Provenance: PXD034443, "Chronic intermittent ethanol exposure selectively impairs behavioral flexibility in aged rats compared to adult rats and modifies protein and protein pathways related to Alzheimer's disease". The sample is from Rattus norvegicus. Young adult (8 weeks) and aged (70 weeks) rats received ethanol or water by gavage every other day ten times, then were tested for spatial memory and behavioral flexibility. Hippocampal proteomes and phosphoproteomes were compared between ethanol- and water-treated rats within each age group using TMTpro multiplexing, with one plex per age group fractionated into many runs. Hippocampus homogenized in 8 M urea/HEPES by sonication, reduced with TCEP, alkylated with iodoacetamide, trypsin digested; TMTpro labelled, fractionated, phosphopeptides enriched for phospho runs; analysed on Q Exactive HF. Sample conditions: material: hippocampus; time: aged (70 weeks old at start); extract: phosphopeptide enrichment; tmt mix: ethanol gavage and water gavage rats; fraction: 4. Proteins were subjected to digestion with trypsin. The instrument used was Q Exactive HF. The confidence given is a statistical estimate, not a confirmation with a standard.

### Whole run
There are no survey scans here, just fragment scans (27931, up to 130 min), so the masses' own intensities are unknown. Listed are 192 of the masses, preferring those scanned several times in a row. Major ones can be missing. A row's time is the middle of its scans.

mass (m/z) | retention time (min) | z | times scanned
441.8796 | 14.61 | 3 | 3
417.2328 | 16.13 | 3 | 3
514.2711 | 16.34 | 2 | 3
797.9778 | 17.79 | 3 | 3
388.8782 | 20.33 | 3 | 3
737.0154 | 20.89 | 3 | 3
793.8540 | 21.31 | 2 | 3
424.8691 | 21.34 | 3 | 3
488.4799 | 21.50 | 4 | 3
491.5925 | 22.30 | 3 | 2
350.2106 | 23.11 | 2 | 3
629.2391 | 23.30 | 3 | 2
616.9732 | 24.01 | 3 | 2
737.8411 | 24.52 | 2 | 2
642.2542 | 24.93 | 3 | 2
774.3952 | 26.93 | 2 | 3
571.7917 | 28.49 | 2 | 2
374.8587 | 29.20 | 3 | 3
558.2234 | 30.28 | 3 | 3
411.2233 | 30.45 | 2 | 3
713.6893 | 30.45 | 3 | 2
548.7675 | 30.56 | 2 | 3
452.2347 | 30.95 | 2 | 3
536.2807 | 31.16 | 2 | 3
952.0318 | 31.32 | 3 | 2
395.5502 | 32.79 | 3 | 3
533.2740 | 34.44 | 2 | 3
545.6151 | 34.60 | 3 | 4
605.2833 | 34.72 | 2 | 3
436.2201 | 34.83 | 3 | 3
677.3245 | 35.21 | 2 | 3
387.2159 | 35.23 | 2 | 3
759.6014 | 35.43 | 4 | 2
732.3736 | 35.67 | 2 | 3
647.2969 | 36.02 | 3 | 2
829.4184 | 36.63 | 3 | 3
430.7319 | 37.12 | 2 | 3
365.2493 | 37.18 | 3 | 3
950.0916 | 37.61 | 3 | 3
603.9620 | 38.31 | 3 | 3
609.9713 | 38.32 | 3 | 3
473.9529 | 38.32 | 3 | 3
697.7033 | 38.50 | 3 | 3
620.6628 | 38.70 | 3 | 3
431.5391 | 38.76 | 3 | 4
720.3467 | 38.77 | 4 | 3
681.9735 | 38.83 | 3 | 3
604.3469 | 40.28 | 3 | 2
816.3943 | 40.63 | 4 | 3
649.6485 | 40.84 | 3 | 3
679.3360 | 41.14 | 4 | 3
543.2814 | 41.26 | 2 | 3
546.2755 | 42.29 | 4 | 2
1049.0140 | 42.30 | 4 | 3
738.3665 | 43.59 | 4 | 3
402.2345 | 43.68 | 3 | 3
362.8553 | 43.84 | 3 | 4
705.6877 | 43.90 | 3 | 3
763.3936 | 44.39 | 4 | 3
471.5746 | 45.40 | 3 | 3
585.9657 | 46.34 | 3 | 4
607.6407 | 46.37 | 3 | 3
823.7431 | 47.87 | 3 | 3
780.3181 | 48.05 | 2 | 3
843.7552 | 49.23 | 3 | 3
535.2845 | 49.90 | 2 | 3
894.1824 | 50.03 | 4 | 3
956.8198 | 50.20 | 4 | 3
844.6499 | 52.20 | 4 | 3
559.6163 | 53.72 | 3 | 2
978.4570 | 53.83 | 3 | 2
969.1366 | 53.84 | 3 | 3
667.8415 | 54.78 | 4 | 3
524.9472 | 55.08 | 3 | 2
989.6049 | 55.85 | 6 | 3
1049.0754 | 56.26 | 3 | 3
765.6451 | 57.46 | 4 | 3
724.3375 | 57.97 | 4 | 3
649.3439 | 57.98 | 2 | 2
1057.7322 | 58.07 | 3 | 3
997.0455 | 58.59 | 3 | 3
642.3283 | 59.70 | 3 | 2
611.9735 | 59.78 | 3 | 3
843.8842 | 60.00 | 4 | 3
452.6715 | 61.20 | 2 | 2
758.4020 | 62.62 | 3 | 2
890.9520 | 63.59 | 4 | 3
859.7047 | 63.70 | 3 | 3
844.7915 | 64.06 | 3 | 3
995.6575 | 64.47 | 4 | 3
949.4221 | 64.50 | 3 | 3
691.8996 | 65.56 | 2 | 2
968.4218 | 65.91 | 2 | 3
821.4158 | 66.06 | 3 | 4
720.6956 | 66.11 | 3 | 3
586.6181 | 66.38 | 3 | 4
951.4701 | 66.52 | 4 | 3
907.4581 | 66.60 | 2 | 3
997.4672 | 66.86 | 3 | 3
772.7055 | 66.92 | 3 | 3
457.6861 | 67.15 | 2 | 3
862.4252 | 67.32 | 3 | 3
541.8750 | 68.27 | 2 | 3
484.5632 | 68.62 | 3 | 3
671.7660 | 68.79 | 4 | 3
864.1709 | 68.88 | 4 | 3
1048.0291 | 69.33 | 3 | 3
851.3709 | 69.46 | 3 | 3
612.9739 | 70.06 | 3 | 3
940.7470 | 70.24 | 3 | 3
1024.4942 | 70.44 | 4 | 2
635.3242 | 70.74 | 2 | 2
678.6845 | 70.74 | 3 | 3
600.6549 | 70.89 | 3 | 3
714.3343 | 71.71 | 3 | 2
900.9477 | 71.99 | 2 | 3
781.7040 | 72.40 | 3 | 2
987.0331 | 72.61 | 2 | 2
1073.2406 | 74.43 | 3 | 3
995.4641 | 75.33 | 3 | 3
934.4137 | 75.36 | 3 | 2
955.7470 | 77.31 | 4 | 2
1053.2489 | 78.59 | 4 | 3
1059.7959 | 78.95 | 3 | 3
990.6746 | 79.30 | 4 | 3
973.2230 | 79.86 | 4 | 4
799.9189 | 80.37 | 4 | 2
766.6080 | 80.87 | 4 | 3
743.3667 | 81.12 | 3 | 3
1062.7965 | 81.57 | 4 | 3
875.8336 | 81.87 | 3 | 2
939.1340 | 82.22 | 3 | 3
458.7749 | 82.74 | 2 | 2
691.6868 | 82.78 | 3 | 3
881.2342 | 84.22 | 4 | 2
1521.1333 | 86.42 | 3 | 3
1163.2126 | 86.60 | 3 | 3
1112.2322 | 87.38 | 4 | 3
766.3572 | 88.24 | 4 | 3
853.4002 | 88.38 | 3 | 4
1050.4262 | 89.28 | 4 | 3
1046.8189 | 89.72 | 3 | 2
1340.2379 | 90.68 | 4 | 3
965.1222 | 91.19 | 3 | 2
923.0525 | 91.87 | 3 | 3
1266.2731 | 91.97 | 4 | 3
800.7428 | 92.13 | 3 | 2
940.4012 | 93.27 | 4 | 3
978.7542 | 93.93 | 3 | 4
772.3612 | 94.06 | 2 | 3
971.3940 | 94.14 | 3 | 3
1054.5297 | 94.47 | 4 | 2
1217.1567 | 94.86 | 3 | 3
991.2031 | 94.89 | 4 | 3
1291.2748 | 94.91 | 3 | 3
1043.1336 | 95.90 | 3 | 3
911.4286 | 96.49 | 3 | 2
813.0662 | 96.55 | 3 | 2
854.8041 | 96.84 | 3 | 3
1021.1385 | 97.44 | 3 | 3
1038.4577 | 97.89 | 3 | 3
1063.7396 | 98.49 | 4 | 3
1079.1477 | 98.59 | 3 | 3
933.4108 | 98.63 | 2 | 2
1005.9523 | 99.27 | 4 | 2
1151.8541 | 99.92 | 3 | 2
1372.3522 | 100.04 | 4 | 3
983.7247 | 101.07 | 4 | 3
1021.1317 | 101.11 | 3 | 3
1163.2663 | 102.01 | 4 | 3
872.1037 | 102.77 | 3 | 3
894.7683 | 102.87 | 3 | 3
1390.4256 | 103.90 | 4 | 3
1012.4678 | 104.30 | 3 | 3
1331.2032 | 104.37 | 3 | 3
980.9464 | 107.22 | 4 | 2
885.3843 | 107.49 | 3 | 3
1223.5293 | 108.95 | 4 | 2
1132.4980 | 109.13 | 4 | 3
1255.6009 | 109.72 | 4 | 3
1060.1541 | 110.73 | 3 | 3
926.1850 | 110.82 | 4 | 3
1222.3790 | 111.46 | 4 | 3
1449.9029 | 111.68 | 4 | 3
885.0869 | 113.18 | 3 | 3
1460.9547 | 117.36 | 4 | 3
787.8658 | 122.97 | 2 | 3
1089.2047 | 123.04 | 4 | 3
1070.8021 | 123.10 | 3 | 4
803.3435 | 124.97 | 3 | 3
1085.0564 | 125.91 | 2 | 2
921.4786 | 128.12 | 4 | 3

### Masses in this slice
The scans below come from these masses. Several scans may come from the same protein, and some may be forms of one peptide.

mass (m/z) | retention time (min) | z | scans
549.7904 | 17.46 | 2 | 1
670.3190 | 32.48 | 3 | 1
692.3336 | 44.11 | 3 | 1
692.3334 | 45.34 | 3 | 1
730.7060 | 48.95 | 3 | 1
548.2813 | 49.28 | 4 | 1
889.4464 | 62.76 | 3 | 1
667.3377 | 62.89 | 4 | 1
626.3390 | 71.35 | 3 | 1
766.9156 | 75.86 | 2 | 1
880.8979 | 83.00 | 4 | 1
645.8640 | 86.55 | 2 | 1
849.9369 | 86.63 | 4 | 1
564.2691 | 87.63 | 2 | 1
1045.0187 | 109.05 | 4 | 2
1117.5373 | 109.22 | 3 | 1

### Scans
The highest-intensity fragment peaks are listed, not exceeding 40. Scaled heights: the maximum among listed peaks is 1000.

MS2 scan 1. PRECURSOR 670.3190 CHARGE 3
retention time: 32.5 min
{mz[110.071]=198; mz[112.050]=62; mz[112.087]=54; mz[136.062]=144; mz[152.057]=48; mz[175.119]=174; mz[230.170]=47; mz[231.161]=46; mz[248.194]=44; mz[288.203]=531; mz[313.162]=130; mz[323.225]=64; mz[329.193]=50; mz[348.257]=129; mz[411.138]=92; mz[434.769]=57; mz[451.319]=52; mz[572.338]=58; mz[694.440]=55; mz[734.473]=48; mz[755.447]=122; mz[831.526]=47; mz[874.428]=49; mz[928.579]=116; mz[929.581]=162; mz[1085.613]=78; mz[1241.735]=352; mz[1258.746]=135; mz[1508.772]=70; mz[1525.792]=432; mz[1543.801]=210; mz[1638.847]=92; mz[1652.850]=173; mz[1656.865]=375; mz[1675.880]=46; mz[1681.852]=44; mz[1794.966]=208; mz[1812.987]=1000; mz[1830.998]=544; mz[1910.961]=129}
Leading candidate: [+304.2071]-RQPS[+79.9663]IAS[+79.9663]QHHDIR 0.99
Protein: Calcium-transporting ATPase (Atp2b1, A6IG74)
Fragment matches: imm(H) at 110.07, imm(R-NH3) at 112.09, y1 at 175.12, b1++ at 231.16, y2 at 288.20, b5-H3PO4++ at 434.77, b2-NH3 at 572.34, b4-H3PO4 at 755.45, y7-H3PO4 at 874.43, b10-H3PO4 at 1508.77

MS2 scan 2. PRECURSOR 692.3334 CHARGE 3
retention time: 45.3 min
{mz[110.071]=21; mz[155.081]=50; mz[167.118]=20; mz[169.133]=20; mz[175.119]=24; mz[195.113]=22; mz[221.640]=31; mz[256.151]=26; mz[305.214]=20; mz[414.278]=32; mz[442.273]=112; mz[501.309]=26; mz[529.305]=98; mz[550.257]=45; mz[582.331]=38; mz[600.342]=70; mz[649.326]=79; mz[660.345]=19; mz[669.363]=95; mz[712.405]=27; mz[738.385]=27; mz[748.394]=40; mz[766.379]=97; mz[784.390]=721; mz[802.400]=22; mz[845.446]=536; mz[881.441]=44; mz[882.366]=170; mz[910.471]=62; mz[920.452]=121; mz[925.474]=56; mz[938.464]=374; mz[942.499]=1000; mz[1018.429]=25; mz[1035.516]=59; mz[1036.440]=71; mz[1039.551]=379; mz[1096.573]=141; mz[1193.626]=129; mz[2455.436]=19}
Leading candidate: [+304.2071]-HSAS[+79.9663]DPGPPPVVNSSSR 0.98
Protein: MIA SH3 domain ER export factor 3 (Mia3, A0ABK0LMS4)
Fragment matches: imm(H) at 110.07, int(PG) at 155.08, int(PP-CO) at 167.12, y1 at 175.12, int(PP) at 195.11, b1++ at 221.64, b2-H2O++ at 256.15, cleaved tag at 305.21, a1 at 414.28, b1 at 442.27, a2 at 501.31, b2 at 529.31, y5 at 550.26, b3-H2O at 582.33, b3 at 600.34, y6 at 649.33, b4-H3PO4 at 669.36, y7 at 748.39, b5-H3PO4 at 784.39, y8 at 845.45, b6-H3PO4 at 881.44, b5 at 882.37, y9-NH3 at 925.47, b7-H3PO4 at 938.46, y9 at 942.50, b7-H2O at 1018.43, b8-H3PO4 at 1035.52, b7 at 1036.44, y10 at 1039.55, y11 at 1096.57, y12 at 1193.63

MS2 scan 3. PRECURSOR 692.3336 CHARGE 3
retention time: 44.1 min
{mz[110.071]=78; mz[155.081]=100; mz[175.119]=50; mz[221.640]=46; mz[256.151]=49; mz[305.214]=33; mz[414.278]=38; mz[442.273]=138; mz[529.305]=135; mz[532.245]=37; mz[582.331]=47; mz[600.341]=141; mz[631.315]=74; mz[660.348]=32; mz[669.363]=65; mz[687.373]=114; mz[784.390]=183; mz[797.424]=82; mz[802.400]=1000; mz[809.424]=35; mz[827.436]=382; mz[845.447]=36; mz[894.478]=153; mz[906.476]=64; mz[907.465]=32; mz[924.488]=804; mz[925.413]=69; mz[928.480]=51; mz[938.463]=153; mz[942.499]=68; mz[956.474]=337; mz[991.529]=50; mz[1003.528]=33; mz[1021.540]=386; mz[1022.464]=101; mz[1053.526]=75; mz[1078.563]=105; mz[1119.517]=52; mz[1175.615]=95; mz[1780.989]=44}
Leading candidate: [+304.2071]-HSASDPGPPPVVNS[+79.9663]SSR 0.35; or [+304.2071]-HSASDPGPPPVVNSS[+79.9663]SR 0.35; or [+304.2071]-HSASDPGPPPVVNSSS[+79.9663]R 0.30
The fragments leave the site open.
Protein: MIA SH3 domain ER export factor 3 (Mia3, A0ABK0LMS4)
Fragment matches (top candidate): imm(H) at 110.07, int(PG) at 155.08, y1 at 175.12, b1++ at 221.64, b2-H2O++ at 256.15, cleaved tag at 305.21, a1 at 414.28, b1 at 442.27, b2 at 529.31, y5-H3PO4 at 532.25, b3-H2O at 582.33, b3 at 600.34, y6-H3PO4 at 631.32, b4-H2O at 669.36, b4 at 687.37, b5-H2O at 784.39, b5 at 802.40, y8-H3PO4 at 827.44, y9-H3PO4 at 924.49, y8 at 925.41, a7 at 928.48, b7-H2O at 938.46, b7 at 956.47, y10-H3PO4 at 1021.54, y9 at 1022.46, b8 at 1053.53, y11-H3PO4 at 1078.56, y10 at 1119.52, y12-H3PO4 at 1175.62

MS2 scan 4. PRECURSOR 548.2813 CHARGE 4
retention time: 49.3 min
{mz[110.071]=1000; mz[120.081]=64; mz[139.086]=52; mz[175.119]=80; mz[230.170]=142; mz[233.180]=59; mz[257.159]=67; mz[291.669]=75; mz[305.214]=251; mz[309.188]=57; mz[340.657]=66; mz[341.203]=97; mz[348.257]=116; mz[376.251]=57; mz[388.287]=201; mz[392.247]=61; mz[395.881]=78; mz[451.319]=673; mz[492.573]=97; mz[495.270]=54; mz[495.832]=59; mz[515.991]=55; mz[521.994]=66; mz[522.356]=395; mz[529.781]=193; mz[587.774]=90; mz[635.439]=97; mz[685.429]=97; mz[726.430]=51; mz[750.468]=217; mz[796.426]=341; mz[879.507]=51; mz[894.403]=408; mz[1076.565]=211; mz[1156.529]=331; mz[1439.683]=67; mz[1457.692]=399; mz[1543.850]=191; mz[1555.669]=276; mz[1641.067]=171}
Leading candidate: [+304.2071]-RSS[+79.9663]DGSLSHEDLAK[+304.2071] 0.55; or [+304.2071]-RS[+79.9663]SDGSLSHEDLAK[+304.2071] 0.35; or [+304.2071]-RSSDGS[+79.9663]LSHEDLAK[+304.2071] 0.05
The fragments leave the site open.
Protein: PTPRF interacting protein alpha 1 (Ppfia1, A0A0G2K3L9)
Fragment matches (top candidate): imm(H) at 110.07, cleaved tag at 305.21, b3-H3PO4++ at 309.19, y1 at 451.32, b7-H3PO4++ at 495.27, y2 at 522.36, b8++ at 587.77, y3 at 635.44, y4 at 750.47, y5 at 879.51, b8-H3PO4 at 1076.57, b8-H2O at 1156.53, b11-H3PO4 at 1457.69, b11 at 1555.67

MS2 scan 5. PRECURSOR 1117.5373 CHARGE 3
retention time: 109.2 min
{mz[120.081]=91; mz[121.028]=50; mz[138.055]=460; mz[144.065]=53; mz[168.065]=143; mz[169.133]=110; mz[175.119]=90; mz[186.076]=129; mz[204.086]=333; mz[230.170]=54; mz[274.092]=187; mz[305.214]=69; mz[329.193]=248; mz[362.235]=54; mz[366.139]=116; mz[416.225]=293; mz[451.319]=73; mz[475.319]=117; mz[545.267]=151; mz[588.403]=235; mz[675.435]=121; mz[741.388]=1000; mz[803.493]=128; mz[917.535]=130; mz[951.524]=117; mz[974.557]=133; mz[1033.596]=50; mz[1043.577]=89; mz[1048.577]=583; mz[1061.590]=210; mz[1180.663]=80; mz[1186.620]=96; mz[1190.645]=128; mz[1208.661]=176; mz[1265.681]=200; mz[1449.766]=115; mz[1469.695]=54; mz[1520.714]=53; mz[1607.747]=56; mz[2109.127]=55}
Leading candidate: [+304.2071]-GLLSQNGSFGPSPVSGGEC[+57.0215]S[+79.9663]PPLPVESPGR 0.95
Protein: MIA SH3 domain ER export factor 3 (Mia3, A0ABK0LMS4)
Fragment matches: imm(F) at 120.08, y1 at 175.12, cleaved tag at 305.21, y3 at 329.19, b1 at 362.24, y4 at 416.23, b2 at 475.32, y5 at 545.27, b3 at 588.40, b4 at 675.44, y7 at 741.39, b5 at 803.49, b6 at 917.54, y9 at 951.52, b7 at 974.56, a8 at 1033.60, b8-H2O at 1043.58, y10 at 1048.58, b8 at 1061.59, a9 at 1180.66, b9-H2O at 1190.65, b9 at 1208.66, b10 at 1265.68, b12 at 1449.77, y15-H3PO4 at 1520.71, y16-H3PO4 at 1607.75

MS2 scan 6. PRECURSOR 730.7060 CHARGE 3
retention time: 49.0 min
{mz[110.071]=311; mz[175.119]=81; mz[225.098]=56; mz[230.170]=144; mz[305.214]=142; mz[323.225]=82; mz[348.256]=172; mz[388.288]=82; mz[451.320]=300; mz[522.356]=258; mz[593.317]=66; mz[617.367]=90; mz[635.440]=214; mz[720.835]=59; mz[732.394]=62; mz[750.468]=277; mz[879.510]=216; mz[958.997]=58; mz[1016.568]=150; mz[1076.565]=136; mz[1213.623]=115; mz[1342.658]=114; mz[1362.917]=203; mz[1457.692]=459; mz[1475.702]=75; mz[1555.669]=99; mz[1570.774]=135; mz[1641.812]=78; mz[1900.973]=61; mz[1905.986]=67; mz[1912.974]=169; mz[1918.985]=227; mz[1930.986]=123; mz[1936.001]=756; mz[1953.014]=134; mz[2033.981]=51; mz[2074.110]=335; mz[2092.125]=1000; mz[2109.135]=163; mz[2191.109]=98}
Leading candidate: [+304.2071]-RSS[+79.9663]DGSLSHEDLAK[+304.2071] 0.40; or [+304.2071]-RS[+79.9663]SDGSLSHEDLAK[+304.2071] 0.30; or [+304.2071]-RSSDGSLS[+79.9663]HEDLAK[+304.2071] 0.10; or [+304.2071]-RSSDGS[+79.9663]LSHEDLAK[+304.2071] 0.10
The fragments leave the site open.
Protein: PTPRF interacting protein alpha 1 (Ppfia1, A0A0G2K3L9)
Fragment matches (top candidate): imm(H) at 110.07, int(SH) at 225.10, cleaved tag at 305.21, y1 at 451.32, y2 at 522.36, b3-H3PO4 at 617.37, y3 at 635.44, b4-H3PO4 at 732.39, y4 at 750.47, y5 at 879.51, y6 at 1016.57, b8-H3PO4 at 1076.57, b9-H3PO4 at 1213.62, b10-H3PO4 at 1342.66, b11-H3PO4 at 1457.69, b11 at 1555.67, b12-H3PO4 at 1570.77, b13-H3PO4 at 1641.81

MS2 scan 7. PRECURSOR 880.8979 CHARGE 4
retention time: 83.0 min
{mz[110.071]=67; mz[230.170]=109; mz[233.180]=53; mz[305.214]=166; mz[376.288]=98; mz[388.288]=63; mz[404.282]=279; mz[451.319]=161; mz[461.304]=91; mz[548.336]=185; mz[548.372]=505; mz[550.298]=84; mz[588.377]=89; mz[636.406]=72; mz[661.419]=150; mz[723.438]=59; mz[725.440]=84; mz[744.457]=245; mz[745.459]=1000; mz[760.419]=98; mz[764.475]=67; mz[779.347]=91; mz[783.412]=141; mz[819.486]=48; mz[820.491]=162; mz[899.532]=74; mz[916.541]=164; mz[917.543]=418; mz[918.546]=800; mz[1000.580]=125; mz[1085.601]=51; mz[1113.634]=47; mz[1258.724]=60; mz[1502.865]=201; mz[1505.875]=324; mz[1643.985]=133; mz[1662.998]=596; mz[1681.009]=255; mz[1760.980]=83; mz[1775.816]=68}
Leading candidate: [+304.2071]-MNC[+57.0215]S[+79.9663]PTSQIDNIGEEEMDASTTHHK[+304.2071] 0.80
Protein: RAC-gamma serine/threonine-protein kinase (Akt3, Q63484), if the peptide is right
Fragment matches: imm(H) at 110.07, cleaved tag at 305.21, y1 at 451.32, b2 at 550.30, y2 at 588.38, y3 at 725.44, b4-H3PO4 at 779.35, y7 at 1085.60, y13 at 1775.82

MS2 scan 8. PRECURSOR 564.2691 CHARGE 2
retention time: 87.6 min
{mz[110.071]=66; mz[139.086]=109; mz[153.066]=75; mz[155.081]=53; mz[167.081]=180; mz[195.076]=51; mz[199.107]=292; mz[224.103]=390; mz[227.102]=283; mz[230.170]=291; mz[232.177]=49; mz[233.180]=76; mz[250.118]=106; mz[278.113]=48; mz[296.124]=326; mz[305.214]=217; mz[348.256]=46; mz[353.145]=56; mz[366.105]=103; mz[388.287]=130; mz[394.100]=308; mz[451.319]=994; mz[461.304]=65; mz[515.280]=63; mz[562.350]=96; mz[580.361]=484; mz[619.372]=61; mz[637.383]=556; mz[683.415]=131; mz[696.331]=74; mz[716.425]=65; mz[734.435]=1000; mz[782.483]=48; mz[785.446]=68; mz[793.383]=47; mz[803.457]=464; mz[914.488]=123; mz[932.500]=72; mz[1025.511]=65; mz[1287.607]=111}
Leading candidate: [+42.0106]-SS[+79.9663]PPEGK[+304.2071] 0.70; or [+42.0106]-SS[+79.9663]PPGEK[+304.2071] 0.20
These differ by one swap of neighbours.
Protein: Death-associated protein 1 (Dap, Q9QX67), if the peptide is right
Fragment matches (top candidate): int(PE-CO) at 199.11, int(PE) at 227.10, b3-H3PO4 at 296.12, cleaved tag at 305.21, a3 at 366.11, b3 at 394.10, y1 at 451.32, prec-H3PO4++ at 515.28, y3-H2O at 619.37, y3 at 637.38, y4-H2O at 716.43, y4 at 734.44

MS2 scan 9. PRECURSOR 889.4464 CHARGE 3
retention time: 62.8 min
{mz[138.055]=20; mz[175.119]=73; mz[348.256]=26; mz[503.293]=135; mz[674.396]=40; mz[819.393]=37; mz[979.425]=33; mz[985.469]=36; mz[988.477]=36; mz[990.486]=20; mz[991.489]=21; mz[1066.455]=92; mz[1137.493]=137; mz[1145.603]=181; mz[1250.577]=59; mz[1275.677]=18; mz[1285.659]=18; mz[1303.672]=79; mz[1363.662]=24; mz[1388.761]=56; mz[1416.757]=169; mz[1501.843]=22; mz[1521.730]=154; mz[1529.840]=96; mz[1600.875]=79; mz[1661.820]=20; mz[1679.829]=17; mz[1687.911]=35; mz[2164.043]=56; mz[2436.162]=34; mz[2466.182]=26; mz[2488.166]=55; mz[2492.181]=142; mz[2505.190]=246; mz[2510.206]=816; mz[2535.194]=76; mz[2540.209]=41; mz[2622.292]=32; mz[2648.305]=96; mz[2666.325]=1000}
Leading candidate: [+304.2071]-MVRPNQDGTLIASC[+57.0215]SNDQTVR 0.99
Protein: Platelet-activating factor acetylhydrolase IB subunit alpha (Pafah1b1, P63004)
Fragment matches: y1 at 175.12, y4 at 503.29, b3-NH3 at 674.40, y7 at 819.39, y8 at 979.43, y9 at 1066.46, y10 at 1137.49, b7 at 1145.60, y11 at 1250.58, a9 at 1275.68, b9-H2O at 1285.66, b9 at 1303.67, y12 at 1363.66, a10 at 1388.76, b10 at 1416.76, a11 at 1501.84, y14 at 1521.73, b11 at 1529.84, b12 at 1600.88, b13 at 1687.91, b17 at 2164.04, prec at 2666.33

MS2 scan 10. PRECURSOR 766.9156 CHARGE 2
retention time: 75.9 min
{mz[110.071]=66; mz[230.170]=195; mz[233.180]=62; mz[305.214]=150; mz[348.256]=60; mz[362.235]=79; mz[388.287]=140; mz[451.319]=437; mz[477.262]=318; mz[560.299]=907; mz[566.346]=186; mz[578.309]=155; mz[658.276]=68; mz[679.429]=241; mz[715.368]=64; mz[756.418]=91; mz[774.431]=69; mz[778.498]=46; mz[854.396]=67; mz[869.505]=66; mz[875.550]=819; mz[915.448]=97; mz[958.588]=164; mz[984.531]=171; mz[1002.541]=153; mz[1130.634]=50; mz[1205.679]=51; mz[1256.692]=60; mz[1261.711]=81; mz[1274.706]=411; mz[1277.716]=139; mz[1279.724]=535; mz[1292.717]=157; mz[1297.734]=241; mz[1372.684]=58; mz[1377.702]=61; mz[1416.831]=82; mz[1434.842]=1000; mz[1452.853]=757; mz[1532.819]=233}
Leading candidate: [+304.2071]-GDT[+79.9663]PVLDK[+304.2071] 0.99
Protein: C-Jun-amino-terminal kinase-interacting protein 3 (Mapk8ip3, E9PSK7)
Fragment matches: cleaved tag at 305.21, b1 at 362.24, y1 at 451.32, b2 at 477.26, b3-H3PO4 at 560.30, y2 at 566.35, b3 at 658.28, y3 at 679.43, b5-H3PO4 at 756.42, y4 at 778.50, b5 at 854.40, b6-H3PO4 at 869.51, y5 at 875.55, y6-H3PO4 at 958.59, b7-H3PO4 at 984.53, prec at 1532.82

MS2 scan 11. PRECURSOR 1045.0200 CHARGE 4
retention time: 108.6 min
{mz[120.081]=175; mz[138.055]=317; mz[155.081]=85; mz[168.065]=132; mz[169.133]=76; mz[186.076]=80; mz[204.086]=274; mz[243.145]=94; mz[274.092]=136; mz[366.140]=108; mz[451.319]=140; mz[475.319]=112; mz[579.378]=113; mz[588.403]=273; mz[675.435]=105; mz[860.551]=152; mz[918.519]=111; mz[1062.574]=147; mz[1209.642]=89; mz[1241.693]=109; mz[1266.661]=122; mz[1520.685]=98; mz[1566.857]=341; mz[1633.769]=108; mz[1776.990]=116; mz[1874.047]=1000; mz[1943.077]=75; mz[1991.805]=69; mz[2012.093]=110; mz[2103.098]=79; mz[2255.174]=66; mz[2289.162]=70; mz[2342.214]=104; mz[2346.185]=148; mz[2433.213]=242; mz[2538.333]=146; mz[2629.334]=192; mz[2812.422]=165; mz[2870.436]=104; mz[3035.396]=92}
Compared with scan 5, the neutral mass is about 826.46 Da heavier. The peaks in common include that scan's b2, b3 and b4.
Leading candidate: [+304.2071]-GLLSQN[+0.9840]GSFGPS[+79.9663]PVSGGEC[+57.0215]SPPLPVESPGRPLSATLSR 0.85
Protein: MIA SH3 domain ER export factor 3 (Mia3, A0ABK0LMS4)
Fragment matches: imm(F) at 120.08, int(GP) at 155.08, b2 at 475.32, b3 at 588.40, b4 at 675.44, b6 at 918.52, b8 at 1062.57, b9 at 1209.64, y12 at 1241.69, b10 at 1266.66, y15 at 1566.86, y17 at 1776.99, y18 at 1874.05, y19-H2O at 1943.08, y20-H2O at 2103.10, y22-H2O at 2289.16, y23-H2O at 2346.19, y24-H2O at 2433.21, y26-H2O at 2629.33, y29-H3PO4 at 2870.44

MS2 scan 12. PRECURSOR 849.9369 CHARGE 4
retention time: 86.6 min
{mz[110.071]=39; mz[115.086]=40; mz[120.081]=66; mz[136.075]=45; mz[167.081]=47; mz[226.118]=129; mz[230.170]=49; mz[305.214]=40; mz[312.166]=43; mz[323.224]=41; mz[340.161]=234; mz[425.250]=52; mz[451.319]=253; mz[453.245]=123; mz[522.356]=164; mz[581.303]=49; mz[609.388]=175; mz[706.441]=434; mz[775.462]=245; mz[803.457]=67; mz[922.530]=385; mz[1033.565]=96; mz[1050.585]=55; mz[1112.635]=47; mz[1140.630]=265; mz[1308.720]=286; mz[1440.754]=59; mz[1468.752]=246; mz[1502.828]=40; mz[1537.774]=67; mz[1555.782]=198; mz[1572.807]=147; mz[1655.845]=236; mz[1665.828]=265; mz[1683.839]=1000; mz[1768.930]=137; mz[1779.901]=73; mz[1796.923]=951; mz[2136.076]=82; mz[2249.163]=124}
Leading candidate: [+304.2071]-K[+304.2071]ENC[+57.0215]PAC[+57.0215]SQLPQNIQFS[+79.9663]PSAK[+304.2071] 0.99
Protein: NEDD8-activating enzyme E1 catalytic subunit (Uba3, Q99MI7)
Fragment matches: imm(F) at 120.08, int(PQ) at 226.12, cleaved tag at 305.21, int(PQN) at 340.16, y1 at 451.32, int(LPQN) at 453.25, y2 at 522.36, int(PQNIQ) at 581.30, y3 at 609.39, y4 at 706.44, y5-H3PO4 at 775.46, y6-H3PO4 at 922.53, y7-H3PO4 at 1050.59, a4 at 1112.64, b4 at 1140.63, b6 at 1308.72, a7 at 1440.75, b7 at 1468.75, y11-H3PO4 at 1502.83, b8-H2O at 1537.77, b8 at 1555.78, a9 at 1655.85, b9-H2O at 1665.83, b9 at 1683.84, a10 at 1768.93, b10-NH3 at 1779.90, b10 at 1796.92, b13 at 2136.08, b14 at 2249.16

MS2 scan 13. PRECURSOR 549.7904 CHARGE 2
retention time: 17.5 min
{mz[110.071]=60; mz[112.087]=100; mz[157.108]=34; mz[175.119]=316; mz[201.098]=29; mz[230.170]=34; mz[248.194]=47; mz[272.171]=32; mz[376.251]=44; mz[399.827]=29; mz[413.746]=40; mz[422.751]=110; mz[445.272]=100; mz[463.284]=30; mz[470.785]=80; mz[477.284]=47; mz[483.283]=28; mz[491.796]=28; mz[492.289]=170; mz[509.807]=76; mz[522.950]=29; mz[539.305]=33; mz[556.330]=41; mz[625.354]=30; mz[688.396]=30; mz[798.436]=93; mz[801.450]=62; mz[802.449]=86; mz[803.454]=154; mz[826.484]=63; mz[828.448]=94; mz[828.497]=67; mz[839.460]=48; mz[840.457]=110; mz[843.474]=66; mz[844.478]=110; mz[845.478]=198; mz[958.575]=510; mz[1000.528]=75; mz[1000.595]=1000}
Leading candidate: [+304.2071]-AS[+79.9663]RAGPR 0.80
Protein: Protein jagunal homolog 1 (Jagn1, Q4KM64), if the peptide is right
Fragment matches: imm(R-NH3) at 112.09, y1-H2O at 157.11, y1 at 175.12, y2 at 272.17, b1 at 376.25, b6-H3PO4++ at 413.75, b2-H3PO4 at 445.27, y5-NH3 at 539.31, y5 at 556.33, y6-H3PO4 at 625.35, b6-H3PO4 at 826.48

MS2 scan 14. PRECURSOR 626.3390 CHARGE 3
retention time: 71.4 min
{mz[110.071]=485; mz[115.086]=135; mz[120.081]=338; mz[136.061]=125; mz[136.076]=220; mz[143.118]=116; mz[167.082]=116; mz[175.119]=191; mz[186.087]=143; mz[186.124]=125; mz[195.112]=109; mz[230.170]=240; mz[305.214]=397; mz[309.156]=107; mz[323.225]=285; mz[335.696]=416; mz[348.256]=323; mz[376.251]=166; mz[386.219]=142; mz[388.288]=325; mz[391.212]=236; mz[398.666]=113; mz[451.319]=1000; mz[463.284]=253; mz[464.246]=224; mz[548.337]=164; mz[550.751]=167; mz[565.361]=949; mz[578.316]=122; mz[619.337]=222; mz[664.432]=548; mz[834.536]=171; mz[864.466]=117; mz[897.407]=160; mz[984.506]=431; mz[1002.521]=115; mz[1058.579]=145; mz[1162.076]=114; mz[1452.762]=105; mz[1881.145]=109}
Leading candidate: [+304.2071]-TGSS[+79.9663]PTQGIVNK[+304.2071] 0.80; or [+304.2071]-TGS[+79.9663]SPTQGIVNK[+304.2071] 0.15
The fragments leave the site open.
Protein: C-Jun-amino-terminal kinase-interacting protein 3 (Mapk8ip3, E9PSK7)
Fragment matches (top candidate): cleaved tag at 305.21, y1 at 451.32, b2 at 463.28, y2-NH3 at 548.34, y2 at 565.36, b4-H3PO4 at 619.34, y3 at 664.43, y5 at 834.54, b6-H2O at 897.41, b8-H3PO4 at 1002.52

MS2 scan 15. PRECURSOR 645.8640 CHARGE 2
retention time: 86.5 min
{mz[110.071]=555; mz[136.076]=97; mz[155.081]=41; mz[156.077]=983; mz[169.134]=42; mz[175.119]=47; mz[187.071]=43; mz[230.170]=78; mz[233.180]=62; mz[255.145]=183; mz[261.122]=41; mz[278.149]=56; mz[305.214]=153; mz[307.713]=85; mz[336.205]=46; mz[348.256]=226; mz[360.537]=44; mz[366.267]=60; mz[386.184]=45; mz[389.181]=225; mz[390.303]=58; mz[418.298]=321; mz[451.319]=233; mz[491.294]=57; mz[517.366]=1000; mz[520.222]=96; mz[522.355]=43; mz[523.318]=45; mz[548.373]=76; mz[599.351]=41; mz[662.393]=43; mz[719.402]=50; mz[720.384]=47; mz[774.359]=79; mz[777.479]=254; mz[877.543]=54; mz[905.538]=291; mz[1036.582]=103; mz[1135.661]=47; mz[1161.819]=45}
Leading candidate: [+304.2071]-LVPYQMVH 0.99
Protein: Cytochrome c oxidase subunit 5B, mitochondrial (Cox5b, P12075)
Fragment matches: imm(H) at 110.07, imm(Y) at 136.08, y1 at 156.08, y2 at 255.15, int(PY) at 261.12, cleaved tag at 305.21, y3 at 386.18, int(PYQ) at 389.18, a1 at 390.30, b1 at 418.30, b2 at 517.37, int(PYQM) at 520.22, y6 at 774.36, b4 at 777.48, a5 at 877.54, b5 at 905.54, b6 at 1036.58

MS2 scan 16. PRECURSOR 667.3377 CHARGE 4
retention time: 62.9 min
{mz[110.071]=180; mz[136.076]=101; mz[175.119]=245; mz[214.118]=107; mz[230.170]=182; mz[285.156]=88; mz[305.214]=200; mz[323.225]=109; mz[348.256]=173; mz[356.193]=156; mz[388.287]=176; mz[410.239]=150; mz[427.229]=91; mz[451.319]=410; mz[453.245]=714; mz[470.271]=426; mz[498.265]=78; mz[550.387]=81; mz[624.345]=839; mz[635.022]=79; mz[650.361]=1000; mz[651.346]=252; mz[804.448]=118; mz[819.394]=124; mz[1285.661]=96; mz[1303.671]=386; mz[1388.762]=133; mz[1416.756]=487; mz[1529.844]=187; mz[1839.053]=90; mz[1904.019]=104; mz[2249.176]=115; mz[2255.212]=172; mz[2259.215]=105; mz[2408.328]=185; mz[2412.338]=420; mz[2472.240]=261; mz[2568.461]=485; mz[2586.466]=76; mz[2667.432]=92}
Same neutral mass as scan 9, at another charge and at about the same time. The peaks in common include scan 9's b9, b10, b11, y1 and y7.
Leading candidate: [+304.2071]-MVRPNQDGTLIASC[+57.0215]SNDQTVR 0.90
Protein: Platelet-activating factor acetylhydrolase IB subunit alpha (Pafah1b1, P63004)
Fragment matches: y1 at 175.12, cleaved tag at 305.21, y7 at 819.39, b9-H2O at 1285.66, b9 at 1303.67, a10 at 1388.76, b10 at 1416.76, b11 at 1529.84

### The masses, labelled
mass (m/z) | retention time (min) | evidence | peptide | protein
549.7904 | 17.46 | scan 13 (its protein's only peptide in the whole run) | [+304.2071]-AS[+79.9663]RAGPR (uncertain) | Jagn1, if the peptide is right (rests on one peptide)
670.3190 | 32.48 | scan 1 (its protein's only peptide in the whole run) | [+304.2071]-RQPS[+79.9663]IAS[+79.9663]QHHDIR | Atp2b1 (rests on one peptide)
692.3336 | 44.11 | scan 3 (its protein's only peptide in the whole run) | [+304.2071]-HSASDPGPPPVVNS[+79.9663]SSR (site uncertain) | Mia3 (rests on one peptide)
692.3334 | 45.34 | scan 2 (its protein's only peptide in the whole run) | [+304.2071]-HSAS[+79.9663]DPGPPPVVNSSSR | Mia3 (rests on one peptide)
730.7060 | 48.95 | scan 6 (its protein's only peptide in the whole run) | [+304.2071]-RSS[+79.9663]DGSLSHEDLAK[+304.2071] (site uncertain) | Ppfia1 (rests on one peptide)
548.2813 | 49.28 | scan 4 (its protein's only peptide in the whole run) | [+304.2071]-RSS[+79.9663]DGSLSHEDLAK[+304.2071] (site uncertain) | Ppfia1 (rests on one peptide)
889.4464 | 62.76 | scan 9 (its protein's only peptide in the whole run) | [+304.2071]-MVRPNQDGTLIASC[+57.0215]SNDQTVR | Pafah1b1 (rests on one peptide)
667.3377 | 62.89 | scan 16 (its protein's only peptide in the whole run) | [+304.2071]-MVRPNQDGTLIASC[+57.0215]SNDQTVR | Pafah1b1 (rests on one peptide)
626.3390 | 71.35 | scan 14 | [+304.2071]-TGSS[+79.9663]PTQGIVNK[+304.2071] (site uncertain) | Mapk8ip3
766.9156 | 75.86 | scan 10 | [+304.2071]-GDT[+79.9663]PVLDK[+304.2071] | Mapk8ip3
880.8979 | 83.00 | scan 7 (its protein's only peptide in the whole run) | [+304.2071]-MNC[+57.0215]S[+79.9663]PTSQIDNIGEEEMDASTTHHK[+304.2071] (uncertain) | Akt3, if the peptide is right (rests on one peptide)
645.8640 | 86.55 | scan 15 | [+304.2071]-LVPYQMVH | Cox5b
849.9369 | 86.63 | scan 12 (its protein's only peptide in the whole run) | [+304.2071]-K[+304.2071]ENC[+57.0215]PAC[+57.0215]SQLPQNIQFS[+79.9663]PSAK[+304.2071] | Uba3 (rests on one peptide)
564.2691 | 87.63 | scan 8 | [+42.0106]-SS[+79.9663]PPEGK[+304.2071] (uncertain) | Dap, if the peptide is right
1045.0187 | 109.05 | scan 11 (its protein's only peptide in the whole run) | [+304.2071]-GLLSQN[+0.9840]GSFGPS[+79.9663]PVSGGEC[+57.0215]SPPLPVESPGRPLSATLSR | Mia3 (rests on one peptide)
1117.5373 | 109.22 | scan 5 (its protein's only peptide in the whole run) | [+304.2071]-GLLSQNGSFGPSPVSGGEC[+57.0215]S[+79.9663]PPLPVESPGR | Mia3 (rests on one peptide)

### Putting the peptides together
- Scans 2, 3, 5 and 11: 3 peptides of MIA SH3 domain ER export factor 3 (Mia3, A0ABK0LMS4). These scans cover residues 1725-1762 and 1790-1806 of its 1968 residues.
- Scans 10 and 14: 2 peptides of C-Jun-amino-terminal kinase-interacting protein 3 (Mapk8ip3, E9PSK7). These scans cover residues 363-374 and 852-859 of its 1322 residues.